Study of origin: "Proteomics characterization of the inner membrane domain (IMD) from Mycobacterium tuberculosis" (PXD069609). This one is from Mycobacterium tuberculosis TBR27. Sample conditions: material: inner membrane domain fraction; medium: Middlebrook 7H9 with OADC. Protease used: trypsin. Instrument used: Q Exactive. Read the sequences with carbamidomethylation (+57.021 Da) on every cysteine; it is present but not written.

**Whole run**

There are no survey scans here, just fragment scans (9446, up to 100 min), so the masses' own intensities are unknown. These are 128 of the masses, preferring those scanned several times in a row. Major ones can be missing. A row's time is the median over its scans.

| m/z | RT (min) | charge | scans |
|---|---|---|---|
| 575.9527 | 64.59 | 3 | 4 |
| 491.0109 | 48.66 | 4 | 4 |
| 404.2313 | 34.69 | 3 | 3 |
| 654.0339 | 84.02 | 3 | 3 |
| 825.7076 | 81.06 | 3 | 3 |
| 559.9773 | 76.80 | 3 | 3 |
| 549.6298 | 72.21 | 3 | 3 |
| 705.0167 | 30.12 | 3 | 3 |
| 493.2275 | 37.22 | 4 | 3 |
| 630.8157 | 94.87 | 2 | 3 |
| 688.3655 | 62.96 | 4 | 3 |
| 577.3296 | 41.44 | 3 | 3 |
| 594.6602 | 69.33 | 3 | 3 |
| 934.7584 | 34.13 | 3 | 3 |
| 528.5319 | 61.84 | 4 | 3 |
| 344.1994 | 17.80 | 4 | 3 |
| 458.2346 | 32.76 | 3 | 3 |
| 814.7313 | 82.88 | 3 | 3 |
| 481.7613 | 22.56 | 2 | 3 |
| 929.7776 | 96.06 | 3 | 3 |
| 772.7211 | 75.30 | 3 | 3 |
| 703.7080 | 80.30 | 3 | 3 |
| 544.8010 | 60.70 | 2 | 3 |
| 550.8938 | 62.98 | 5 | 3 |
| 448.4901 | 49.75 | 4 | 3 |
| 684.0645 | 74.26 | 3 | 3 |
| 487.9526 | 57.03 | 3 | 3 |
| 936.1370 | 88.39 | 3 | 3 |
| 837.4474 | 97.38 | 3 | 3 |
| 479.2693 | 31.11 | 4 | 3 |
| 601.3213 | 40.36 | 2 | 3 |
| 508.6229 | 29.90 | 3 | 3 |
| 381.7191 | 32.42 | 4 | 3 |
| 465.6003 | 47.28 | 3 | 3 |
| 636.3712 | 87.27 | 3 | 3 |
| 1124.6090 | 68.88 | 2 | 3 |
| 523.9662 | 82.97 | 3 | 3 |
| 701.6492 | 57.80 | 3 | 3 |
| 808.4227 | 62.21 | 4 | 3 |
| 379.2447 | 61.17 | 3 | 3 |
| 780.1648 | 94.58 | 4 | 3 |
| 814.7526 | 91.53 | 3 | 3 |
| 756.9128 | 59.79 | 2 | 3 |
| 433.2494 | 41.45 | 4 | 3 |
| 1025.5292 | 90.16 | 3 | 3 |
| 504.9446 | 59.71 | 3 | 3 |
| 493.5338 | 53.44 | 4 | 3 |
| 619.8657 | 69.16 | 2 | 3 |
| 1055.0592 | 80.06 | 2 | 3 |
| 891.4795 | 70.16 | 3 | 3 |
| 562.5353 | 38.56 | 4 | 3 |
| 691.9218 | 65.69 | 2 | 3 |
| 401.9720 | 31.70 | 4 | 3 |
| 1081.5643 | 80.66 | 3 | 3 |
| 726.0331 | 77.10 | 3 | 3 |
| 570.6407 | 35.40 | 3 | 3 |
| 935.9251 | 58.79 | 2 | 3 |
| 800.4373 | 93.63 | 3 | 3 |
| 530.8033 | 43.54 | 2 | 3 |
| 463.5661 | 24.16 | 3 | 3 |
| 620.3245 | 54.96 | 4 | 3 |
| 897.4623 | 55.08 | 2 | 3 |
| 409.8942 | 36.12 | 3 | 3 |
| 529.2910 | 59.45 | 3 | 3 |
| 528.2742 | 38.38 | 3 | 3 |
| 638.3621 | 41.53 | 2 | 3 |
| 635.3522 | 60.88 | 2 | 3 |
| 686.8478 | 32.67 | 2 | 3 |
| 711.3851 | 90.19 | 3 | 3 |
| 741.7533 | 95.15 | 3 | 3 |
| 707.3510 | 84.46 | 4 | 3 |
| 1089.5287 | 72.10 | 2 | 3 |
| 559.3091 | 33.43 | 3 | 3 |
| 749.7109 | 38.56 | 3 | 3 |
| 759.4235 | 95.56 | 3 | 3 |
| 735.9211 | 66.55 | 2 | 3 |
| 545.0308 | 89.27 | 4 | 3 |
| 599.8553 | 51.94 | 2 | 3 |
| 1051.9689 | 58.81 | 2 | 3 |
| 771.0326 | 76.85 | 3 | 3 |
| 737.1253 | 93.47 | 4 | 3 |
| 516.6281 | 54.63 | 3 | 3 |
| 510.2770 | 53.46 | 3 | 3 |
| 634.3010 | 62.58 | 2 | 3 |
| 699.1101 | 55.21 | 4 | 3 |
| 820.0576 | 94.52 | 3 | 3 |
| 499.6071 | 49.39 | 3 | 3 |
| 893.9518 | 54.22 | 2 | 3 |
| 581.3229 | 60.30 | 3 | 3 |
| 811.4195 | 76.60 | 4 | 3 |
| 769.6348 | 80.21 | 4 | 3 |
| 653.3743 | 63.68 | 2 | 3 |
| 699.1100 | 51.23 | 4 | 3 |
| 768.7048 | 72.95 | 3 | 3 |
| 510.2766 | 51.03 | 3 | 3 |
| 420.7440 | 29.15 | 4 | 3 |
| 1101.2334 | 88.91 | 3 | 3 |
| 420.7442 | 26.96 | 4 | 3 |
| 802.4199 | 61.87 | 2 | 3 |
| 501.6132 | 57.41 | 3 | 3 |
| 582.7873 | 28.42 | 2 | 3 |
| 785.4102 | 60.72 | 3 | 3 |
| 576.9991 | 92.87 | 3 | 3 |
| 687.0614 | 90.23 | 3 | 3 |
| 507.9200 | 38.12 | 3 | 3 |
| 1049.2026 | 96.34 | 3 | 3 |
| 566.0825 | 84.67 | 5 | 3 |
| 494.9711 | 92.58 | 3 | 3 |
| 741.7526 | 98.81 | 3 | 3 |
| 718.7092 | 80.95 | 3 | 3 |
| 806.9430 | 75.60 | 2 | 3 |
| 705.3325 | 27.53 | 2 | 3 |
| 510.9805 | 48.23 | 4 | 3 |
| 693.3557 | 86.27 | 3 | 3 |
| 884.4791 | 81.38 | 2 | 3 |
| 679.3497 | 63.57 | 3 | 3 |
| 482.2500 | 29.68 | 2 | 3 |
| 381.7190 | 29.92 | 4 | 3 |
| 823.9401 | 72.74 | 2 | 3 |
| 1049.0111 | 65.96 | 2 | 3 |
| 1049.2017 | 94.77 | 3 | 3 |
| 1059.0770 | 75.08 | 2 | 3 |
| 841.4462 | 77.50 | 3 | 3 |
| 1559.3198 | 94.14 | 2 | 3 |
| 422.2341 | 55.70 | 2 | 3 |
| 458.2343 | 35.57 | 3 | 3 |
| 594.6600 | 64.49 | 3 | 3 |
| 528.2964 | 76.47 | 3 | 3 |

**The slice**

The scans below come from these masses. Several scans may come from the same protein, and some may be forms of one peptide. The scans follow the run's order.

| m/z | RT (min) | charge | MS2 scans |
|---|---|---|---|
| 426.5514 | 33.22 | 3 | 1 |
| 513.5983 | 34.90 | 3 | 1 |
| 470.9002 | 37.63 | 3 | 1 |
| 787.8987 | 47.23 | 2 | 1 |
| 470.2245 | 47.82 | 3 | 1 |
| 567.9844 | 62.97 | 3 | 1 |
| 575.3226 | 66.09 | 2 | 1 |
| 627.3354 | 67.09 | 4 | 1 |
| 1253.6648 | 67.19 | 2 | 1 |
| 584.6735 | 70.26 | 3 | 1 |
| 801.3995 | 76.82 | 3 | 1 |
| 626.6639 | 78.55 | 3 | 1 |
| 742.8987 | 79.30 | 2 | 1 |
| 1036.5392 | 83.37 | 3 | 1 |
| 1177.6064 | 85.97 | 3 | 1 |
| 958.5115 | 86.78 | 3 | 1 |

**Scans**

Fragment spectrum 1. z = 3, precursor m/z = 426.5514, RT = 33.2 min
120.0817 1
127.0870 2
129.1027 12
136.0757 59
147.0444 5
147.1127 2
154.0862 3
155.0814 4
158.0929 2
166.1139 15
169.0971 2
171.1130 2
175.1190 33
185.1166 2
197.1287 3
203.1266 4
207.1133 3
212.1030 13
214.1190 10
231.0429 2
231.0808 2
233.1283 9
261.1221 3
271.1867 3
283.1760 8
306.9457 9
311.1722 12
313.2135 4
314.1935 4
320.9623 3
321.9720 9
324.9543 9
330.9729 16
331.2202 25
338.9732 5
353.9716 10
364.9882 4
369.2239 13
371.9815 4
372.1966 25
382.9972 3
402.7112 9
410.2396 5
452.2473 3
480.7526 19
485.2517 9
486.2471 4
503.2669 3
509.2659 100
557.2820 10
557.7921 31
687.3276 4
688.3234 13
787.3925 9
Possible peptides: {"YPGGVVMAGDRR": "secure"}
Protein: Proteasome subunit beta (prcB, P9WHT9)
Peak labels: 127.0870 -> int PG-CO | 136.0757 -> immonium Y | 155.0814 -> int PG | 158.0929 -> y1-NH3 | 166.1139 -> y2²⁺ | 175.1190 -> y1 | 212.1030 -> int PGG | 214.1190 -> int GGV | 233.1283 -> a2 | 261.1221 -> b2 | 311.1722 -> int PGGV | 313.2135 -> y2-H2O | 314.1935 -> y2-NH3 | 331.2202 -> y2 | 372.1966 -> y11³⁺ | 402.7112 -> y7²⁺ | 410.2396 -> int PGGVV | 452.2473 -> y8²⁺ | 480.7526 -> y9²⁺ | 485.2517 -> y4-H2O | 486.2471 -> y4-NH3 | 503.2669 -> y4 | 509.2659 -> y10²⁺ | 557.2820 -> y5-NH3 | 557.7921 -> y11²⁺ | 687.3276 -> y6-H2O | 688.3234 -> y6-NH3 | 787.3925 -> y7-NH3

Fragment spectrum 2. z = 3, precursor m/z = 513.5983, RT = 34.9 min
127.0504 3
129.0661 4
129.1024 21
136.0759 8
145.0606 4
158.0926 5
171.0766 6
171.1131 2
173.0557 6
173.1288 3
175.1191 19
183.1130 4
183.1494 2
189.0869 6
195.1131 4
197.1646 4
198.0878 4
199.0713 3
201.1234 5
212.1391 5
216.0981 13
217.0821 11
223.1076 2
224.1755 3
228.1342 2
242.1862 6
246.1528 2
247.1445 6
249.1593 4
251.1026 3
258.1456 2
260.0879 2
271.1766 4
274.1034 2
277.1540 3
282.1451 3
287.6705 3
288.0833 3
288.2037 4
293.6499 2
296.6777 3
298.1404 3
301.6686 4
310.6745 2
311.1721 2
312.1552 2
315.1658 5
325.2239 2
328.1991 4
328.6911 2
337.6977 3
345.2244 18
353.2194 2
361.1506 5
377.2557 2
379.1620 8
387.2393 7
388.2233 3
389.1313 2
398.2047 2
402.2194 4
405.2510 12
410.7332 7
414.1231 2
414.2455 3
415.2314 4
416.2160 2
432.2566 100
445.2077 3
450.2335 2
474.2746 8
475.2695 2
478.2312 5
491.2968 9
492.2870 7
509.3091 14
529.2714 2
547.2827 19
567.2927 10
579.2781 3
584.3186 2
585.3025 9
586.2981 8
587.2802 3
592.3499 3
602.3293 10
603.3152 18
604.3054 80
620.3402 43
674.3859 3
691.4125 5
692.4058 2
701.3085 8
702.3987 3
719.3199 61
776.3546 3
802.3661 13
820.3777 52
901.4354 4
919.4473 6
Possible peptides: {"KLYSQVTDGDSGLR": "secure"}
Protein: Proteasome subunit beta (prcB, P9WHT9)
Peak labels: 127.0504 -> int SG-H2O | 136.0759 -> immonium Y | 145.0606 -> int SG | 158.0926 -> y1-NH3 | 171.1131 -> int GL | 173.0557 -> int DG | 173.1288 -> int VT-CO | 175.1191 -> y1 | 183.1130 -> int VT-H2O | 189.0869 -> int TD-CO | 198.0878 -> int SQ-H2O | 199.0713 -> int TD-H2O | 201.1234 -> int VT | 216.0981 -> int SQ | 217.0821 -> int TD | 223.1076 -> int YS-CO | 224.1755 -> b2-H2O | 228.1342 -> int QV | 242.1862 -> b2 | 249.1593 -> int LY-CO | 251.1026 -> int YS | 258.1456 -> int SGL | 260.0879 -> int GDS | 271.1766 -> y2-NH3 | 274.1034 -> int TDG | 277.1540 -> int LY | 288.0833 -> int DGD | 288.2037 -> y2 | 293.6499 -> y6-H2O²⁺ | 301.6686 -> b5-H2O²⁺ | 310.6745 -> b5²⁺ | 315.1658 -> int SQV | 328.1991 -> y3-NH3 | 345.2244 -> y3 | 361.1506 -> int YSQ-H2O | 377.2557 -> a3 | 379.1620 -> int YSQ | 387.2393 -> b3-H2O | 388.2233 -> b3-NH3 | 389.1313 -> int TDGD | 402.2194 -> b7-NH3²⁺ | 405.2510 -> b3 | 410.7332 -> b7²⁺ | 414.2455 -> y4-H2O | 415.2314 -> y4-NH3 | 416.2160 -> int SQVT | 432.2566 -> y4 | 474.2746 -> b4-H2O | 475.2695 -> b4-H2O isotope | 478.2312 -> int YSQV | 492.2870 -> b4 | 529.2714 -> y5-H2O | 547.2827 -> y5 | 586.2981 -> y6-H2O | 587.2802 -> y6-NH3 | 592.3499 -> a5 | 602.3293 -> b5-H2O | 603.3152 -> b5-NH3 | 604.3054 -> y6 | 620.3402 -> b5 | 802.3661 -> y8-H2O | 820.3777 -> y8 | 901.4354 -> y9-H2O | 919.4473 -> y9

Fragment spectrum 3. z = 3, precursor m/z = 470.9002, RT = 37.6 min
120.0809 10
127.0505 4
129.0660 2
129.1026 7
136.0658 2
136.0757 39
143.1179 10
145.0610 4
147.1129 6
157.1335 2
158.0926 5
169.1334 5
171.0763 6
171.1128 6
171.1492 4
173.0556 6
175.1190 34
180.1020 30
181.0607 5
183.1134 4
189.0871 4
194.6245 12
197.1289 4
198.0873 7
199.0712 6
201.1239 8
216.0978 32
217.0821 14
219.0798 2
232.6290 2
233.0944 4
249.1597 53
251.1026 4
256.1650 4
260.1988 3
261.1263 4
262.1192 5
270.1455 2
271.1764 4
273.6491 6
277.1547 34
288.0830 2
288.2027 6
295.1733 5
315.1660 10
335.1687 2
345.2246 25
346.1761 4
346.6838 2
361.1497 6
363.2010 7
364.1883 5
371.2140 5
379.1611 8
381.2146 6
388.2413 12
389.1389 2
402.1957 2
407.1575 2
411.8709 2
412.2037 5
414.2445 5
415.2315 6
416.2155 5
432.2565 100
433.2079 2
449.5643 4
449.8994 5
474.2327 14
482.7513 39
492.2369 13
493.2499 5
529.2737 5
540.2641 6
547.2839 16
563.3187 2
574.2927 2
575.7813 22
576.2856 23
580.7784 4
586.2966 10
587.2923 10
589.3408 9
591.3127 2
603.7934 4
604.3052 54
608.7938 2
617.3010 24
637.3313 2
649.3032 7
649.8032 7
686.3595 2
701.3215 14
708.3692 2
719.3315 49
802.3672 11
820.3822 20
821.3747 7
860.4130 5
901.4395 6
Relative to scan 2, the neutral mass is about 128.09 Da lighter. Recurring here: that scan's y1, y2, y3, y4, y5, y6 and y8. Moved by the same mass: that scan's b3 to 277.1547 (b2 here), b4 to 364.1883 (b3 here).
Possible peptides: {"LYSQVTDGDSGLR": "secure"}
Protein: Proteasome subunit beta (prcB, P9WHT9)
Peak labels: 127.0505 -> int SG-H2O | 136.0757 -> immonium Y | 143.1179 -> int GL-CO | 145.0610 -> int SG | 158.0926 -> y1-NH3 | 171.1128 -> int GL | 173.0556 -> int DG | 175.1190 -> y1 | 183.1134 -> int VT-H2O | 189.0871 -> int TD-CO | 198.0873 -> int SQ-H2O | 199.0712 -> int TD-H2O | 201.1239 -> int VT | 216.0978 -> int SQ | 217.0821 -> int TD | 233.0944 -> int YS-H2O | 249.1597 -> a2 | 251.1026 -> int YS | 271.1764 -> y2-NH3 | 277.1547 -> b2 | 288.0830 -> int DGD | 288.2027 -> y2 | 315.1660 -> int SQV | 345.2246 -> y3 | 346.1761 -> b3-H2O | 361.1497 -> int YSQ-H2O | 364.1883 -> b3 | 379.1611 -> int YSQ | 414.2445 -> y4-H2O | 415.2315 -> y4-NH3 | 416.2155 -> int SQVT | 432.2565 -> y4 | 433.2079 -> y12³⁺ | 474.2327 -> b4-H2O | 529.2737 -> y5-H2O | 547.2839 -> y5 | 563.3187 -> a5 | 574.2927 -> b5-NH3 | 586.2966 -> y6-H2O | 591.3127 -> b5 | 604.3052 -> y6 | 649.3032 -> y12²⁺ | 649.8032 -> y12²⁺ isotope | 701.3215 -> y7-H2O | 719.3315 -> y7 | 802.3672 -> y8-H2O | 820.3822 -> y8 | 821.3747 -> y8 isotope | 901.4395 -> y9-H2O

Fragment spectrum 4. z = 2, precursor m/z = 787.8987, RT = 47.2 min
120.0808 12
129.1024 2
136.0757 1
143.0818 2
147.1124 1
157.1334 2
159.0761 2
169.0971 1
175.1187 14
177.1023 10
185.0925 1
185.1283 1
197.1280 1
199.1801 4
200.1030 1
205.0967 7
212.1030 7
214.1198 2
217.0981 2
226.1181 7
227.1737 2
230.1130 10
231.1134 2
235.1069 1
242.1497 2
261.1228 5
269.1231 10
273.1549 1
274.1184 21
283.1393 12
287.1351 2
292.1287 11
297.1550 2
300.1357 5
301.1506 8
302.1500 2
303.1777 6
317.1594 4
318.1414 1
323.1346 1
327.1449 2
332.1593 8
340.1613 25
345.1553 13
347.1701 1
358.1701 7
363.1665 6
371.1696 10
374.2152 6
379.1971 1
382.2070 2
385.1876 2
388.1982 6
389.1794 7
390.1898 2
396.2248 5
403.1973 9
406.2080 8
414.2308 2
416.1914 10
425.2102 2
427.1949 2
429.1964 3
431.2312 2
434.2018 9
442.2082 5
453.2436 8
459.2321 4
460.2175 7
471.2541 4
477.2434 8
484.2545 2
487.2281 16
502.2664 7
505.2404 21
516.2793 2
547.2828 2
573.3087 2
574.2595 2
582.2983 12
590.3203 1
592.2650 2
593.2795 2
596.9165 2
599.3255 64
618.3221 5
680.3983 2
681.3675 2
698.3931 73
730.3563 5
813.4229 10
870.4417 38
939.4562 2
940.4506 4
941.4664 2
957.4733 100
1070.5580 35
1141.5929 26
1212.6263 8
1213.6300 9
Possible peptides: {"GFSAAAISGDVPQAQR": "secure"}
Protein: ATP-dependent RNA helicase DeaD (deaD, P9WH05)
Peak labels: 120.0808 -> immonium F | 143.0818 -> int AA | 157.1334 -> int AI-CO | 159.0761 -> int SA | 175.1187 -> y1 | 177.1023 -> a2 | 185.1283 -> int AI | 197.1280 -> int VP | 200.1030 -> int QA | 205.0967 -> b2 | 212.1030 -> int SAA-H2O | 214.1198 -> int AAA | 217.0981 -> int FS-H2O | 226.1181 -> int PQ | 230.1130 -> int SAA | 231.1134 -> int SAA isotope | 235.1069 -> int FS | 274.1184 -> b3-H2O | 292.1287 -> b3 | 297.1550 -> int PQA | 301.1506 -> int SAAA | 302.1500 -> int SAAA isotope | 303.1777 -> y2 | 345.1553 -> b4-H2O | 363.1665 -> b4 | 374.2152 -> y3 | 396.2248 -> int VPQA | 406.2080 -> a5 | 416.1914 -> b5-H2O | 425.2102 -> int PQAQ | 434.2018 -> b5 | 477.2434 -> a6 | 484.2545 -> y4-H2O | 487.2281 -> b6-H2O | 505.2404 -> b6 | 582.2983 -> y5-NH3 | 590.3203 -> a7 | 599.3255 -> y5 | 618.3221 -> b7 | 681.3675 -> y6-NH3 | 698.3931 -> y6 | 813.4229 -> y7 | 870.4417 -> y8 | 939.4562 -> y9-H2O | 940.4506 -> y9-NH3 | 941.4664 -> y9-NH3 isotope | 957.4733 -> y9 | 1070.5580 -> y10 | 1141.5929 -> y11 | 1212.6263 -> y12 | 1213.6300 -> y12 isotope

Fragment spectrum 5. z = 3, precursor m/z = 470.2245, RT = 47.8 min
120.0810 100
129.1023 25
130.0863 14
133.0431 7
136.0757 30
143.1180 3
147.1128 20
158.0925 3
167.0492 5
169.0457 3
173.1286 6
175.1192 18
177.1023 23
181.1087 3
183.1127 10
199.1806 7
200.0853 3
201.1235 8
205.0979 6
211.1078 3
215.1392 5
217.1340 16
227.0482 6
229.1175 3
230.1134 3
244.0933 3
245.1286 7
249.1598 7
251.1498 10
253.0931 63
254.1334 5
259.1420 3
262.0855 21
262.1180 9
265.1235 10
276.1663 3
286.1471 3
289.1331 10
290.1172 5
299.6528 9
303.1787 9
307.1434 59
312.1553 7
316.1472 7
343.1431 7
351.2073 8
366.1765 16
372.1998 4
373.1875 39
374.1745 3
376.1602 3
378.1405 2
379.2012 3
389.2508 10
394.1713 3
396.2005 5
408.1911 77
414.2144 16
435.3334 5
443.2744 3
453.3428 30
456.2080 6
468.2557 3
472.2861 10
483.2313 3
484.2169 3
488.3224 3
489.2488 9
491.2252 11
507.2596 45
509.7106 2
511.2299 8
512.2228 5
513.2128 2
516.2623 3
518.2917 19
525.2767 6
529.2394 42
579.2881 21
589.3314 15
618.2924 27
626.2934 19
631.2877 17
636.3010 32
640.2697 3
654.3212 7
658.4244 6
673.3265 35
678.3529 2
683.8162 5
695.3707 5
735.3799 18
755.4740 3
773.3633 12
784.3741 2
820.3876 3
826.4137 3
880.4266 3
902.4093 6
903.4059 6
Possible peptides: {"YLHDPFEVTCK": "secure"}
Protein: ATP-dependent RNA helicase DeaD (deaD, P9WH05)
Peak labels: 120.0810 -> immonium F | 129.1023 -> y1-H2O | 130.0863 -> y1-NH3 | 133.0431 -> immonium C(cam) | 136.0757 -> immonium Y | 147.1128 -> y1 | 173.1286 -> int VT-CO | 183.1127 -> int VT-H2O | 201.1235 -> int VT | 211.1078 -> int EV-H2O | 229.1175 -> int EV | 245.1286 -> y4-H2O²⁺ | 249.1598 -> a2 | 251.1498 -> int LH | 253.0931 -> int HD | 254.1334 -> y4²⁺ | 259.1420 -> b2-H2O | 262.0855 -> int TC | 265.1235 -> b4²⁺ | 289.1331 -> y2-H2O | 290.1172 -> y2-NH3 | 307.1434 -> y2 | 366.1765 -> int LHD | 374.1745 -> int PFE | 396.2005 -> b3-H2O | 408.1911 -> y3 | 414.2144 -> b3 | 489.2488 -> y4-H2O | 507.2596 -> y4 | 511.2299 -> b4-H2O | 529.2394 -> b4 | 618.2924 -> y5-H2O | 626.2934 -> b5 | 636.3010 -> y5 | 773.3633 -> b6 | 880.4266 -> y7 | 902.4093 -> b7 | 903.4059 -> b7 isotope
Likely interfering peptide: RVPDGEPGLLLSR (3+, m/z 470.27): 175.1192 -> y1 | 468.2557 -> b4 | 488.3224 -> y4 | 525.2767 -> b5 | 654.3212 -> b6 | 658.4244 -> y6 | 755.4740 -> y7

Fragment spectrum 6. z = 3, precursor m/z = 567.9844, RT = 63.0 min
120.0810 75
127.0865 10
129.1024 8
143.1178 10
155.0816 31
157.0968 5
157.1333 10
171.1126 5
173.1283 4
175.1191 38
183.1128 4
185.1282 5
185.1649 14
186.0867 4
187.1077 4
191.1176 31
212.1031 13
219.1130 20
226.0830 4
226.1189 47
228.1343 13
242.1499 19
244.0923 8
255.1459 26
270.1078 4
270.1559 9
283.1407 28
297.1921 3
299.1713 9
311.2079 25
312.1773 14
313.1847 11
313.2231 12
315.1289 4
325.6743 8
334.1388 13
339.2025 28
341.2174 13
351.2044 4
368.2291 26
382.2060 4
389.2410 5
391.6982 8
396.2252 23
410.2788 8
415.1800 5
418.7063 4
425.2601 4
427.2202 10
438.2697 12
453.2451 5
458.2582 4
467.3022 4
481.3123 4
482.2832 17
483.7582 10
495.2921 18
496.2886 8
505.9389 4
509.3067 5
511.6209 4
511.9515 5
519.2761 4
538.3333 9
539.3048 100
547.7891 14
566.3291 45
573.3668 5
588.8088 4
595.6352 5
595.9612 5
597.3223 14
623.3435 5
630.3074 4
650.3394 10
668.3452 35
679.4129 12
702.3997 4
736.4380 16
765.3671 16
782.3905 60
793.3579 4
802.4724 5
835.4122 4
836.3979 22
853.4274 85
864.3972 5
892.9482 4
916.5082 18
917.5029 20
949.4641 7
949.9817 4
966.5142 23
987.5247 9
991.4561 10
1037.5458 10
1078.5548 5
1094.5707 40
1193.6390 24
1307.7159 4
Possible peptides: {"IGPGAIVGAIANEGGLHR": "secure"}
Protein: ATP-dependent RNA helicase DeaD (deaD, P9WH05)
Peak labels: 127.0865 -> int GP-CO | 129.1024 -> int VG-CO | 143.1178 -> a2 | 155.0816 -> int GP | 157.0968 -> int VG | 157.1333 -> int AI-CO | 171.1126 -> b2 | 175.1191 -> y1 | 185.1282 -> int AI | 186.0867 -> int AN | 212.1031 -> int GPG | 226.0830 -> int NE-H2O | 226.1189 -> int PGA | 228.1343 -> int VGA | 242.1499 -> int GAI | 244.0923 -> int NE | 270.1559 -> y5²⁺ | 283.1407 -> int GPGA | 299.1713 -> int IAN | 312.1773 -> y2 | 313.1847 -> int GAIA | 315.1289 -> int ANE | 325.6743 -> y6-H2O²⁺ | 339.2025 -> int PGAI | 341.2174 -> int GAIV | 368.2291 -> a5 | 391.6982 -> y7²⁺ | 396.2252 -> b5 | 418.7063 -> y8-NH3²⁺ | 425.2601 -> y3 | 427.2202 -> y8²⁺ | 438.2697 -> int PGAIV | 481.3123 -> a6 | 482.2832 -> y4 | 483.7582 -> y9²⁺ | 495.2921 -> int PGAIVG | 496.2886 -> int PGAIVG isotope | 509.3067 -> b6 | 519.2761 -> y10²⁺ | 539.3048 -> y5 | 547.7891 -> y11²⁺ | 588.8088 -> y12-NH3²⁺ | 597.3223 -> y12²⁺ | 650.3394 -> y6-H2O | 668.3452 -> y6 | 736.4380 -> b9 | 765.3671 -> y7-NH3 | 782.3905 -> y7 | 835.4122 -> y8-H2O | 836.3979 -> y8-NH3 | 853.4274 -> y8 | 966.5142 -> y9 | 1037.5458 -> y10 | 1094.5707 -> y11 | 1193.6390 -> y12

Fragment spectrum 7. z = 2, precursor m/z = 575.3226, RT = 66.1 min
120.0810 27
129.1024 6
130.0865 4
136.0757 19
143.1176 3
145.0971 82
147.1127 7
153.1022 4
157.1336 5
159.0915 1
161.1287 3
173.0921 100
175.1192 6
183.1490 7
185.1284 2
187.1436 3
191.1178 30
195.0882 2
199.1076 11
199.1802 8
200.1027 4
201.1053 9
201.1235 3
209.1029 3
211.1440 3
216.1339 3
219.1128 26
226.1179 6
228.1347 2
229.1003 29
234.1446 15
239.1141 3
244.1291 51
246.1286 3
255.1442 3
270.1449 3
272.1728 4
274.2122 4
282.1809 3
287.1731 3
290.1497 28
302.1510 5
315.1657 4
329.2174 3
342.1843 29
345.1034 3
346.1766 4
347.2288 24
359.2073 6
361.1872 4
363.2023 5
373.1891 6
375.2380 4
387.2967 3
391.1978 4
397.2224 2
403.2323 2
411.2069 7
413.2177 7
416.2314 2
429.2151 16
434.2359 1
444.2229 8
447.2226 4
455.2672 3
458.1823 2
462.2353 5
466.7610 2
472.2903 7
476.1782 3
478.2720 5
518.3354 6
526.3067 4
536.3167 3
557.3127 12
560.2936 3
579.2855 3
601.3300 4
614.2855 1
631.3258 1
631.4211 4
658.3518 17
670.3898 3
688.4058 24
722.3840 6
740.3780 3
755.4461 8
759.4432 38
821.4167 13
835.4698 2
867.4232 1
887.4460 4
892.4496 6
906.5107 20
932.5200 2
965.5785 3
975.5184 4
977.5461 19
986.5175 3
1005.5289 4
Possible peptides: {"TAAFAIPMLSK": "secure"}
Protein: ATP-dependent RNA helicase DeaD (deaD, P9WH05)
Peak labels: 120.0810 -> immonium F | 129.1024 -> y1-H2O | 130.0865 -> y1-NH3 | 145.0971 -> a2 | 147.1127 -> y1 | 157.1336 -> int AI-CO | 173.0921 -> b2 | 183.1490 -> int IP-CO | 185.1284 -> int AI | 191.1178 -> int AF-CO | 201.1053 -> int PM-CO | 201.1235 -> int LS | 211.1440 -> int IP | 216.1339 -> a3 | 219.1128 -> int AF | 226.1179 -> b3-H2O | 229.1003 -> int PM | 234.1446 -> y2 | 244.1291 -> b3 | 282.1809 -> int AIP | 290.1497 -> int AAF | 329.2174 -> y3-H2O | 342.1843 -> int IPM | 347.2288 -> y3 | 361.1872 -> int AAFA | 363.2023 -> a4 | 373.1891 -> b4-H2O | 391.1978 -> b4 | 403.2323 -> int AFAI | 413.2177 -> int AIPM | 429.2151 -> int PMLS | 434.2359 -> a5 | 444.2229 -> b5-H2O | 455.2672 -> int IPML | 462.2353 -> b5 | 478.2720 -> y4 | 557.3127 -> b6-H2O | 670.3898 -> y6-H2O | 688.4058 -> y6 | 759.4432 -> y7 | 906.5107 -> y8 | 977.5461 -> y9

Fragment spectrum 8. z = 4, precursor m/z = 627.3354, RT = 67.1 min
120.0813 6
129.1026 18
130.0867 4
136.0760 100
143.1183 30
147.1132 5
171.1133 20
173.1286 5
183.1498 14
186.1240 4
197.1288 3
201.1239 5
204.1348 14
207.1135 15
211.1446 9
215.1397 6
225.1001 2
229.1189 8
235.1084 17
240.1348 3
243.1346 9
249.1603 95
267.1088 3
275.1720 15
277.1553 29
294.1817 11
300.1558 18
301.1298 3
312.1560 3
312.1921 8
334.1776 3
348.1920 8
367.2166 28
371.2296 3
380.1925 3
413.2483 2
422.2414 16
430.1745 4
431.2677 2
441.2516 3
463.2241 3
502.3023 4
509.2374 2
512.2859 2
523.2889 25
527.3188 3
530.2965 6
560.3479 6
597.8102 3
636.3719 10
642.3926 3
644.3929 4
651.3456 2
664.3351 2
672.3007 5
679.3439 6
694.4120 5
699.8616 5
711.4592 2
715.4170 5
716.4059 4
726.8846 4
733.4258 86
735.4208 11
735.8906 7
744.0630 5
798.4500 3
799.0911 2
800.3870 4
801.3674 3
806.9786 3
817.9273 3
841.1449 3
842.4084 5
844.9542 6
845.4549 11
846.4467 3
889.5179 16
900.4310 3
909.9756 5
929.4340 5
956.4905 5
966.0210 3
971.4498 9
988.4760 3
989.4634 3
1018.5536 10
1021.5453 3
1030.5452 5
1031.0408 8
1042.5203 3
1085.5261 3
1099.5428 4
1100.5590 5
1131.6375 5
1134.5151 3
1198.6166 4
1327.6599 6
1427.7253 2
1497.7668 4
Possible peptides: {"LYAVELEHYEKLEGVPLTFAGK": "secure"}
Protein: Proteasome subunit beta (prcB, P9WHT9)
Peak labels: 120.0813 -> immonium F | 129.1026 -> y1-H2O | 130.0867 -> y1-NH3 | 136.0760 -> immonium Y | 143.1183 -> int AV-CO | 147.1132 -> y1 | 171.1133 -> int AV | 183.1498 -> int PL-CO | 186.1240 -> y2-H2O | 197.1288 -> int VP | 201.1239 -> int VE-CO | 204.1348 -> y2 | 207.1135 -> int YA-CO | 211.1446 -> int PL | 215.1397 -> int LT | 229.1189 -> int VE | 235.1084 -> int YA | 243.1346 -> int EL | 249.1603 -> a2 | 267.1088 -> int EH | 275.1720 -> y3 | 277.1553 -> b2 | 294.1817 -> int PLT-H2O | 300.1558 -> int AVE | 301.1298 -> int HY | 312.1921 -> int PLT | 334.1776 -> int YAV | 348.1920 -> b3 | 367.2166 -> y7²⁺ | 371.2296 -> int EKL | 380.1925 -> int LEH | 422.2414 -> y4 | 430.1745 -> int EHY | 463.2241 -> int YAVE | 509.2374 -> int ELEH | 523.2889 -> y5 | 530.2965 -> int PLTFA | 636.3719 -> y6 | 679.3439 -> b11-H2O²⁺ | 715.4170 -> y7-H2O | 716.4059 -> y7-NH3 | 733.4258 -> y7 | 735.8906 -> b12-H2O²⁺ | 744.0630 -> y20³⁺ | 844.9542 -> y15²⁺ | 845.4549 -> y15²⁺ isotope | 889.5179 -> y9 | 966.0210 -> y17²⁺ | 1018.5536 -> y10 | 1021.5453 -> y18-H2O²⁺ | 1030.5452 -> y18²⁺ | 1031.0408 -> y18²⁺ isotope | 1131.6375 -> y11

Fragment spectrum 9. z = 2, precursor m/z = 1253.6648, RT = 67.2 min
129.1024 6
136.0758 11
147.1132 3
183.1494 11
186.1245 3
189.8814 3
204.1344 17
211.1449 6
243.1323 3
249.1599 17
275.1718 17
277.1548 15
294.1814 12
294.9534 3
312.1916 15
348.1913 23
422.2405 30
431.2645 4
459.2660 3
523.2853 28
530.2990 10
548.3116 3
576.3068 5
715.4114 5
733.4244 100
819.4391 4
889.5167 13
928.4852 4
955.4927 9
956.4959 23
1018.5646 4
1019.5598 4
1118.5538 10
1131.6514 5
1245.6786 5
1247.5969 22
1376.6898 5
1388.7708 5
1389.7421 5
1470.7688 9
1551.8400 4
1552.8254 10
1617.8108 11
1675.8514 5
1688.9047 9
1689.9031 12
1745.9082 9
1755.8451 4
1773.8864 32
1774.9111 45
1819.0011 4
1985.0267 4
Same neutral mass as scan 8, in a different charge state and at about the same time. The peaks in common include scan 8's y2, y3, y4, y5, y7, y9, y10 and y11.
Possible peptides: {"LYAVELEHYEKLEGVPLTFAGK": "secure"}
Protein: Proteasome subunit beta (prcB, P9WHT9)
Peak labels: 129.1024 -> y1-H2O | 136.0758 -> immonium Y | 147.1132 -> y1 | 183.1494 -> int PL-CO | 186.1245 -> y2-H2O | 204.1344 -> y2 | 211.1449 -> int PL | 243.1323 -> int EL | 249.1599 -> a2 | 275.1718 -> y3 | 277.1548 -> b2 | 294.1814 -> int PLT-H2O | 312.1916 -> int PLT | 348.1913 -> b3 | 422.2405 -> y4 | 459.2660 -> int PLTF | 523.2853 -> y5 | 530.2990 -> int PLTFA | 548.3116 -> a5 | 576.3068 -> b5 | 715.4114 -> y7-H2O | 733.4244 -> y7 | 889.5167 -> y9 | 955.4927 -> b8 | 1018.5646 -> y10 | 1019.5598 -> y10 isotope | 1118.5538 -> b9 | 1131.6514 -> y11 | 1247.5969 -> b10 | 1388.7708 -> y13 | 1470.7688 -> b12-H2O | 1551.8400 -> y14 | 1617.8108 -> b13 | 1688.9047 -> y15 | 1689.9031 -> y15 isotope | 1745.9082 -> a15 | 1773.8864 -> b15 | 1774.9111 -> b15 isotope

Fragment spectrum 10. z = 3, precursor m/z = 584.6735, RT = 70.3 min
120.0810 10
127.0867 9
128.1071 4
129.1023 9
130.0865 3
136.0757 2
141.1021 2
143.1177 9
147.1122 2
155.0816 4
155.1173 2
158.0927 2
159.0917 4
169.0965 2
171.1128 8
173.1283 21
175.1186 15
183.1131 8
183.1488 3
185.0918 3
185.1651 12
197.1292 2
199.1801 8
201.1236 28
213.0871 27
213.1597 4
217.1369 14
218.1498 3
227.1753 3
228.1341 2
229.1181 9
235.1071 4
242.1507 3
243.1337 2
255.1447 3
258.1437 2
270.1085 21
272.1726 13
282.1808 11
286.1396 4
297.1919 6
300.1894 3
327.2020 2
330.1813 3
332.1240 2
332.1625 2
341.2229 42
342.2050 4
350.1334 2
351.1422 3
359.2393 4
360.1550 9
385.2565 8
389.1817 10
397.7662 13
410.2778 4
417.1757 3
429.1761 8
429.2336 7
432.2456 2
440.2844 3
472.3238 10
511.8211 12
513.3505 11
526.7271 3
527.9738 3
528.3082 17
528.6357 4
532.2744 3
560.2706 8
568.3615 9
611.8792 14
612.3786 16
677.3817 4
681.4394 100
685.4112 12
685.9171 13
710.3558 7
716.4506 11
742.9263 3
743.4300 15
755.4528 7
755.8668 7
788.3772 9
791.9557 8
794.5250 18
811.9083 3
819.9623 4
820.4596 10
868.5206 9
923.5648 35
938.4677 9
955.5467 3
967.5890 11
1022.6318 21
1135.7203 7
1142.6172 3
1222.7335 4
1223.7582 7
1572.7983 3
Possible peptides: {"IGPDFSLVELPAKLPR": "secure"}
Protein: ATP-dependent RNA helicase DeaD (deaD, P9WH05)
Peak labels: 120.0810 -> immonium F | 127.0867 -> int GP-CO | 141.1021 -> int PA-CO | 143.1177 -> a2 | 155.0816 -> int GP | 158.0927 -> y1-NH3 | 169.0965 -> int PA | 171.1128 -> b2 | 173.1283 -> int SL-CO | 175.1186 -> y1 | 183.1131 -> int SL-H2O | 185.0918 -> int PD-CO | 185.1651 -> int LV-CO | 201.1236 -> int SL | 213.0871 -> int PD | 213.1597 -> int LV | 229.1181 -> int VE | 235.1071 -> int FS | 243.1337 -> int EL | 255.1447 -> y2-NH3 | 270.1085 -> int GPD | 272.1726 -> y2 | 282.1808 -> int LPA | 297.1919 -> int PAK | 300.1894 -> int SLV | 332.1240 -> int DFS-H2O | 341.2229 -> y6²⁺ | 342.2050 -> int LVE | 350.1334 -> int DFS | 360.1550 -> int PDF | 385.2565 -> y3 | 397.7662 -> y7²⁺ | 410.2778 -> int LPAK | 417.1757 -> int GPDF | 429.2336 -> int SLVE | 511.8211 -> y9²⁺ | 513.3505 -> y4 | 527.9738 -> y14³⁺ | 560.2706 -> int PDFSL | 568.3615 -> y10²⁺ | 611.8792 -> y11²⁺ | 612.3786 -> y11²⁺ isotope | 681.4394 -> y6 | 685.4112 -> y12²⁺ | 685.9171 -> y12²⁺ isotope | 742.9263 -> y13²⁺ | 794.5250 -> y7 | 819.9623 -> y15²⁺ | 923.5648 -> y8 | 1022.6318 -> y9 | 1135.7203 -> y10

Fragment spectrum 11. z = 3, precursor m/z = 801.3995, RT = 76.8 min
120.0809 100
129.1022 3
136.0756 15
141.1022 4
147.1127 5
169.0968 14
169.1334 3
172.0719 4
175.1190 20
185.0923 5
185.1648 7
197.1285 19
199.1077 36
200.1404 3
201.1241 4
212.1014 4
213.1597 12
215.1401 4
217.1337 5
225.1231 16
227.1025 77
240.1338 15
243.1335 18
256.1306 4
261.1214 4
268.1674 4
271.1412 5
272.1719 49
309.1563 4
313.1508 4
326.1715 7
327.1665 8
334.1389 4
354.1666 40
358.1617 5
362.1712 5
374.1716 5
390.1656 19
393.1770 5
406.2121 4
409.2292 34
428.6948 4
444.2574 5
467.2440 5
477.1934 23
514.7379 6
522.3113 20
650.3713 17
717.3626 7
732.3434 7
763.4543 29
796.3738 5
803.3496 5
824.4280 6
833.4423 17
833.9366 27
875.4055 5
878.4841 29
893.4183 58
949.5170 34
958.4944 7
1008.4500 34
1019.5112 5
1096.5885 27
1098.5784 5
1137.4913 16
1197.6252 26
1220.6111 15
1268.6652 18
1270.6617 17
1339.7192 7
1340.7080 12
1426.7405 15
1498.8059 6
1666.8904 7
Possible peptides: {"[Acetyl]-AFPEYSPAASAATFADLQIHPR": "secure"}
Protein: ATP-dependent RNA helicase DeaD (deaD, P9WH05)
Peak labels: 120.0809 -> immonium F | 136.0756 -> immonium Y | 141.1022 -> int PA-CO | 169.0968 -> int PA | 175.1190 -> y1 | 185.0923 -> int SP | 199.1077 -> int PE-CO | 227.1025 -> int PE | 240.1338 -> int PAA | 256.1306 -> int SPA | 261.1214 -> b2 | 272.1719 -> y2 | 327.1665 -> int SPAA | 334.1389 -> int FAD | 374.1716 -> int FPE | 390.1656 -> int PEY | 409.2292 -> y3 | 477.1934 -> int PEYS | 522.3113 -> y4 | 650.3713 -> y5 | 763.4543 -> y6 | 824.4280 -> y16-H2O²⁺ | 833.4423 -> y16²⁺ | 833.9366 -> y16²⁺ isotope | 878.4841 -> y7 | 949.5170 -> y8 | 958.4944 -> y18²⁺ | 1096.5885 -> y9 | 1197.6252 -> y10 | 1268.6652 -> y11 | 1339.7192 -> y12 | 1426.7405 -> y13

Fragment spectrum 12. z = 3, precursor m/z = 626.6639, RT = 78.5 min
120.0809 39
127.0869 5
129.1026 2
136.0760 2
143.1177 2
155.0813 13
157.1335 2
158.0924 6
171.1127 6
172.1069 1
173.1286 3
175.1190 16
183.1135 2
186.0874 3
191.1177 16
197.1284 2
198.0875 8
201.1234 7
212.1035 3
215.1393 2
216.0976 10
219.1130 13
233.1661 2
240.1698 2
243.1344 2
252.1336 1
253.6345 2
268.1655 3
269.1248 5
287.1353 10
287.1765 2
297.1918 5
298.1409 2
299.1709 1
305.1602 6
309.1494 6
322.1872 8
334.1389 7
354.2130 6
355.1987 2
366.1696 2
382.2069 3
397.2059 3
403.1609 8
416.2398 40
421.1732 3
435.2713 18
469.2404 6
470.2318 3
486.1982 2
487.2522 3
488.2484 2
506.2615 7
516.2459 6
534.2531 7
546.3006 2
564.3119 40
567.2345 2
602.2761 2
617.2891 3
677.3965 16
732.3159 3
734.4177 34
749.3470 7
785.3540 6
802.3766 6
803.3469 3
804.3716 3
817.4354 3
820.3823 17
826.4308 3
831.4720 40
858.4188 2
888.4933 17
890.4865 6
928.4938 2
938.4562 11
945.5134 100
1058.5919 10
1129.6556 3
Possible peptides: {"FADSITNALGGPGIELFR": "secure"}
Protein: ATP-dependent RNA helicase DeaD (deaD, P9WH05)
Peak labels: 120.0809 -> immonium F | 127.0869 -> int GP-CO | 143.1177 -> int LG-CO | 155.0813 -> int GP | 158.0924 -> y1-NH3 | 171.1127 -> int LG | 173.1286 -> int SI-CO | 175.1190 -> y1 | 183.1135 -> int SI-H2O | 186.0874 -> int NA | 191.1177 -> a2 | 197.1284 -> int IT-H2O | 198.0875 -> int TN-H2O | 201.1234 -> int SI | 212.1035 -> int GGP | 215.1393 -> int IT | 216.0976 -> int TN | 219.1130 -> b2 | 243.1344 -> int IE | 268.1655 -> int PGI | 269.1248 -> int GGPG | 287.1353 -> int TNA | 299.1709 -> int NAL | 305.1602 -> y2-NH3 | 322.1872 -> y2 | 334.1389 -> b3 | 397.2059 -> int PGIE | 403.1609 -> b4-H2O | 416.2398 -> y7²⁺ | 421.1732 -> b4 | 435.2713 -> y3 | 506.2615 -> a5 | 516.2459 -> b5-H2O | 534.2531 -> b5 | 546.3006 -> y4-H2O | 564.3119 -> y4 | 617.2891 -> b6-H2O | 677.3965 -> y5 | 732.3159 -> b7-NH3 | 734.4177 -> y6 | 749.3470 -> b7 | 802.3766 -> b8-H2O | 820.3823 -> b8 | 831.4720 -> y7 | 888.4933 -> y8 | 928.4938 -> y9-NH3 | 945.5134 -> y9 | 1058.5919 -> y10

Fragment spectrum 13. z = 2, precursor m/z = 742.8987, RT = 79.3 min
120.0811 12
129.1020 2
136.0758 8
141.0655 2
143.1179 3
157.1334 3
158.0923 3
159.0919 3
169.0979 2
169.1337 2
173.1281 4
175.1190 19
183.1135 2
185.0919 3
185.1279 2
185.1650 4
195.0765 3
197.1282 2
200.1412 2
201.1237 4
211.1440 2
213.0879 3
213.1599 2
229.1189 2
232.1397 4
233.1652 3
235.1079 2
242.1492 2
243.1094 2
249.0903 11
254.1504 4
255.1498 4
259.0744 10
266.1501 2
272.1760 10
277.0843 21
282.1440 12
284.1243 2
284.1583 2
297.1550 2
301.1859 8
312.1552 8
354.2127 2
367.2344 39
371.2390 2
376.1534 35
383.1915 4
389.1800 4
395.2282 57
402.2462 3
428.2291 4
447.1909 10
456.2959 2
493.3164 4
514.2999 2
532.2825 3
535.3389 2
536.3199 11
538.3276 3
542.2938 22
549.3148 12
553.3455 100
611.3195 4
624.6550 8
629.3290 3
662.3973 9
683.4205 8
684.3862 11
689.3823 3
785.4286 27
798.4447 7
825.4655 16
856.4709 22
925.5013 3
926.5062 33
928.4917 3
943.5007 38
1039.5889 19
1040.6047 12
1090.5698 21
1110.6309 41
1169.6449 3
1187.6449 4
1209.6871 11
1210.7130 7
Possible peptides: {"[Gln->pyro-Glu]-QVALFSATMPPAIR": "secure"}
Protein: ATP-dependent RNA helicase DeaD (deaD, P9WH05)
Peak labels: 120.0811 -> immonium F | 157.1334 -> int AL-CO | 158.0923 -> y1-NH3 | 169.0979 -> int PA | 175.1190 -> y1 | 183.1135 -> a2 | 185.1279 -> int AL | 235.1079 -> int FS | 254.1504 -> a3 | 266.1501 -> int PPA | 282.1440 -> b3 | 367.2344 -> a4 | 395.2282 -> b4 | 456.2959 -> y4 | 514.2999 -> a5 | 536.3199 -> y5-NH3 | 542.2938 -> b5 | 553.3455 -> y5 | 611.3195 -> b6-H2O | 629.3290 -> b6 | 684.3862 -> y6 | 785.4286 -> y7 | 856.4709 -> y8 | 943.5007 -> y9 | 1090.5698 -> y10

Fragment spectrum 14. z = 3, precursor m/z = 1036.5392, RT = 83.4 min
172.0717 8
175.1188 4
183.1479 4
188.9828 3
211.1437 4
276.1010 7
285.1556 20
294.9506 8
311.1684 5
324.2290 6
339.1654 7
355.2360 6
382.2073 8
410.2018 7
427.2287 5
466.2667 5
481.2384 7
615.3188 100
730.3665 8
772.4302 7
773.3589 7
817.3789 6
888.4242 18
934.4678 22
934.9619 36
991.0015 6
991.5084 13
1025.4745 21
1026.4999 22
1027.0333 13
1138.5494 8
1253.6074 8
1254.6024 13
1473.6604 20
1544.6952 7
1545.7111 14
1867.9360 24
Possible peptides: {"GNLAAAM[Oxidation]QGLLALPLLAGYDIHASDPQSAGR": "secure"}
Protein: Proteasome subunit beta (prcB, P9WHT9)
Peak labels: 172.0717 -> b2 | 175.1188 -> y1 | 183.1479 -> int LP-CO | 211.1437 -> int LP | 276.1010 -> int M[Oxidation]Q | 285.1556 -> b3 | 324.2290 -> int LPL | 339.1654 -> b4-NH3 | 355.2360 -> int GLLA | 410.2018 -> b5-NH3 | 427.2287 -> b5 | 481.2384 -> b6-NH3 | 615.3188 -> y6 | 773.3589 -> b8 | 817.3789 -> y8 | 888.4242 -> y9 | 934.4678 -> y18²⁺ | 934.9619 -> y18²⁺ isotope | 991.0015 -> y19²⁺ | 991.5084 -> y19²⁺ isotope | 1025.4745 -> y10 | 1138.5494 -> y11 | 1253.6074 -> y12 | 1473.6604 -> y14 | 1544.6952 -> y15 | 1867.9360 -> y18

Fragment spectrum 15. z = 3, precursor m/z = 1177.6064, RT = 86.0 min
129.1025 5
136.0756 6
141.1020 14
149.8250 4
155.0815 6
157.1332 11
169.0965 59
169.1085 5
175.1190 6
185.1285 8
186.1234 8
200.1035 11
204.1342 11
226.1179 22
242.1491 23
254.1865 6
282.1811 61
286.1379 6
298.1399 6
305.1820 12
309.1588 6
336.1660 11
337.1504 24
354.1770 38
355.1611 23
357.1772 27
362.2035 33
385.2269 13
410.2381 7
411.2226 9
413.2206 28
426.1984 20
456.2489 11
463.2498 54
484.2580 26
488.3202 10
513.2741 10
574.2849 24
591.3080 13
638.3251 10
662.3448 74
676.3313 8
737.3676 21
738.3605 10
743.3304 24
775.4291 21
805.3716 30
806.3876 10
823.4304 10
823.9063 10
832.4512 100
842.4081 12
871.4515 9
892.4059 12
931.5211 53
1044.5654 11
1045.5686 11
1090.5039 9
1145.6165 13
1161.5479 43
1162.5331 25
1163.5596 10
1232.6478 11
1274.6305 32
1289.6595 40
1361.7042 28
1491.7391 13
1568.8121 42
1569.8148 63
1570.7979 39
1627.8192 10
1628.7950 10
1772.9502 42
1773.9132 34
Possible peptides: {"AIGDVGYESPTAIQAATIPALMAGSDVVGLAQTGTGK": "secure"}
Protein: ATP-dependent RNA helicase DeaD (deaD, P9WH05)
Peak labels: 129.1025 -> y1-H2O | 136.0756 -> immonium Y | 141.1020 -> int PA-CO | 157.1332 -> a2 | 169.0965 -> int PA | 185.1285 -> b2 | 186.1234 -> y2-H2O | 200.1035 -> int QA | 204.1342 -> y2 | 242.1491 -> b3 | 282.1811 -> int IPA | 286.1379 -> int IGD | 305.1820 -> y3 | 357.1772 -> b4 | 362.2035 -> y4 | 413.2206 -> int PALM | 456.2489 -> b5 | 463.2498 -> y5 | 484.2580 -> int PALMA | 574.2849 -> y6-NH3 | 591.3080 -> y6 | 662.3448 -> y7 | 676.3313 -> b7 | 737.3676 -> y16-H2O²⁺ | 775.4291 -> y8 | 805.3716 -> b8 | 806.3876 -> b8 isotope | 832.4512 -> y9 | 892.4059 -> b9 | 931.5211 -> y10 | 1090.5039 -> b11 | 1145.6165 -> y12 | 1161.5479 -> b12 | 1162.5331 -> b12 isotope | 1232.6478 -> y13 | 1274.6305 -> b13 | 1289.6595 -> y14 | 1491.7391 -> y16 | 1628.7950 -> b17-NH3

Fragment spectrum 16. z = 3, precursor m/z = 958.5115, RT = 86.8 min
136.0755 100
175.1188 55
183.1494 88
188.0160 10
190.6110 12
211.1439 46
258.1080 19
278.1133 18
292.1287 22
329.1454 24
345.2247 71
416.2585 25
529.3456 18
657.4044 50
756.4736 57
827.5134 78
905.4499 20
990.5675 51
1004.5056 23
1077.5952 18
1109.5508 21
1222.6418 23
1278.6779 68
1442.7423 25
Possible peptides: {"YGAYLSQLNVLPIYGGSSYAVQLAGLR": "secure"}
Protein: ATP-dependent RNA helicase DeaD (deaD, P9WH05)
Peak labels: 136.0755 -> immonium Y | 175.1188 -> y1 | 183.1494 -> int LP-CO | 211.1439 -> int LP | 278.1133 -> int YGG | 292.1287 -> b3 | 345.2247 -> y3 | 416.2585 -> y4 | 529.3456 -> y5 | 657.4044 -> y6 | 756.4736 -> y7 | 827.5134 -> y8 | 990.5675 -> y9 | 1077.5952 -> y10 | 1109.5508 -> b10 | 1222.6418 -> b11 | 1278.6779 -> y13

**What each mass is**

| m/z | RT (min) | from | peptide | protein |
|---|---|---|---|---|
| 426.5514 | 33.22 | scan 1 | YPGGVVMAGDRR | prcB |
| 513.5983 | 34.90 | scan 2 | KLYSQVTDGDSGLR | prcB |
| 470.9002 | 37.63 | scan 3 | LYSQVTDGDSGLR | prcB |
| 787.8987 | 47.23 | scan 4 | GFSAAAISGDVPQAQR | deaD |
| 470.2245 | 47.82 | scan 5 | YLHDPFEVTCK | deaD |
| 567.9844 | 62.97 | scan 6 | IGPGAIVGAIANEGGLHR | deaD |
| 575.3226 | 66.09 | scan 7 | TAAFAIPMLSK | deaD |
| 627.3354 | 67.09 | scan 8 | LYAVELEHYEKLEGVPLTFAGK | prcB |
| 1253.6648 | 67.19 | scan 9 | LYAVELEHYEKLEGVPLTFAGK | prcB |
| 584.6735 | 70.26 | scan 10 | IGPDFSLVELPAKLPR | deaD |
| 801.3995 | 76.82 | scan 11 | [Acetyl]-AFPEYSPAASAATFADLQIHPR | deaD |
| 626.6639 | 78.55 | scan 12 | FADSITNALGGPGIELFR | deaD |
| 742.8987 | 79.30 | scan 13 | [Gln->pyro-Glu]-QVALFSATMPPAIR | deaD |
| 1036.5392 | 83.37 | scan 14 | GNLAAAM[Oxidation]QGLLALPLLAGYDIHASDPQSAGR | prcB |
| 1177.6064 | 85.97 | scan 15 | AIGDVGYESPTAIQAATIPALMAGSDVVGLAQTGTGK | deaD |
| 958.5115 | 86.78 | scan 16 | YGAYLSQLNVLPIYGGSSYAVQLAGLR | deaD |

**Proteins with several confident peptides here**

- Scans 1, 2, 3, 8, 9 and 14: 5 peptides of Proteasome subunit beta (prcB, P9WHT9). These scans cover residues 65-76, 115-136, 146-176 and 209-222 of its 291 residues.
- Scans 4, 5, 6, 7, 10, 11, 12, 13, 15 and 16: 10 peptides of ATP-dependent RNA helicase DeaD (deaD, P9WH05). These scans cover residues 2-23, 27-74, 104-130, 189-202, 208-218, 274-289, 392-409, 482-499 and 507-522 of its 563 residues.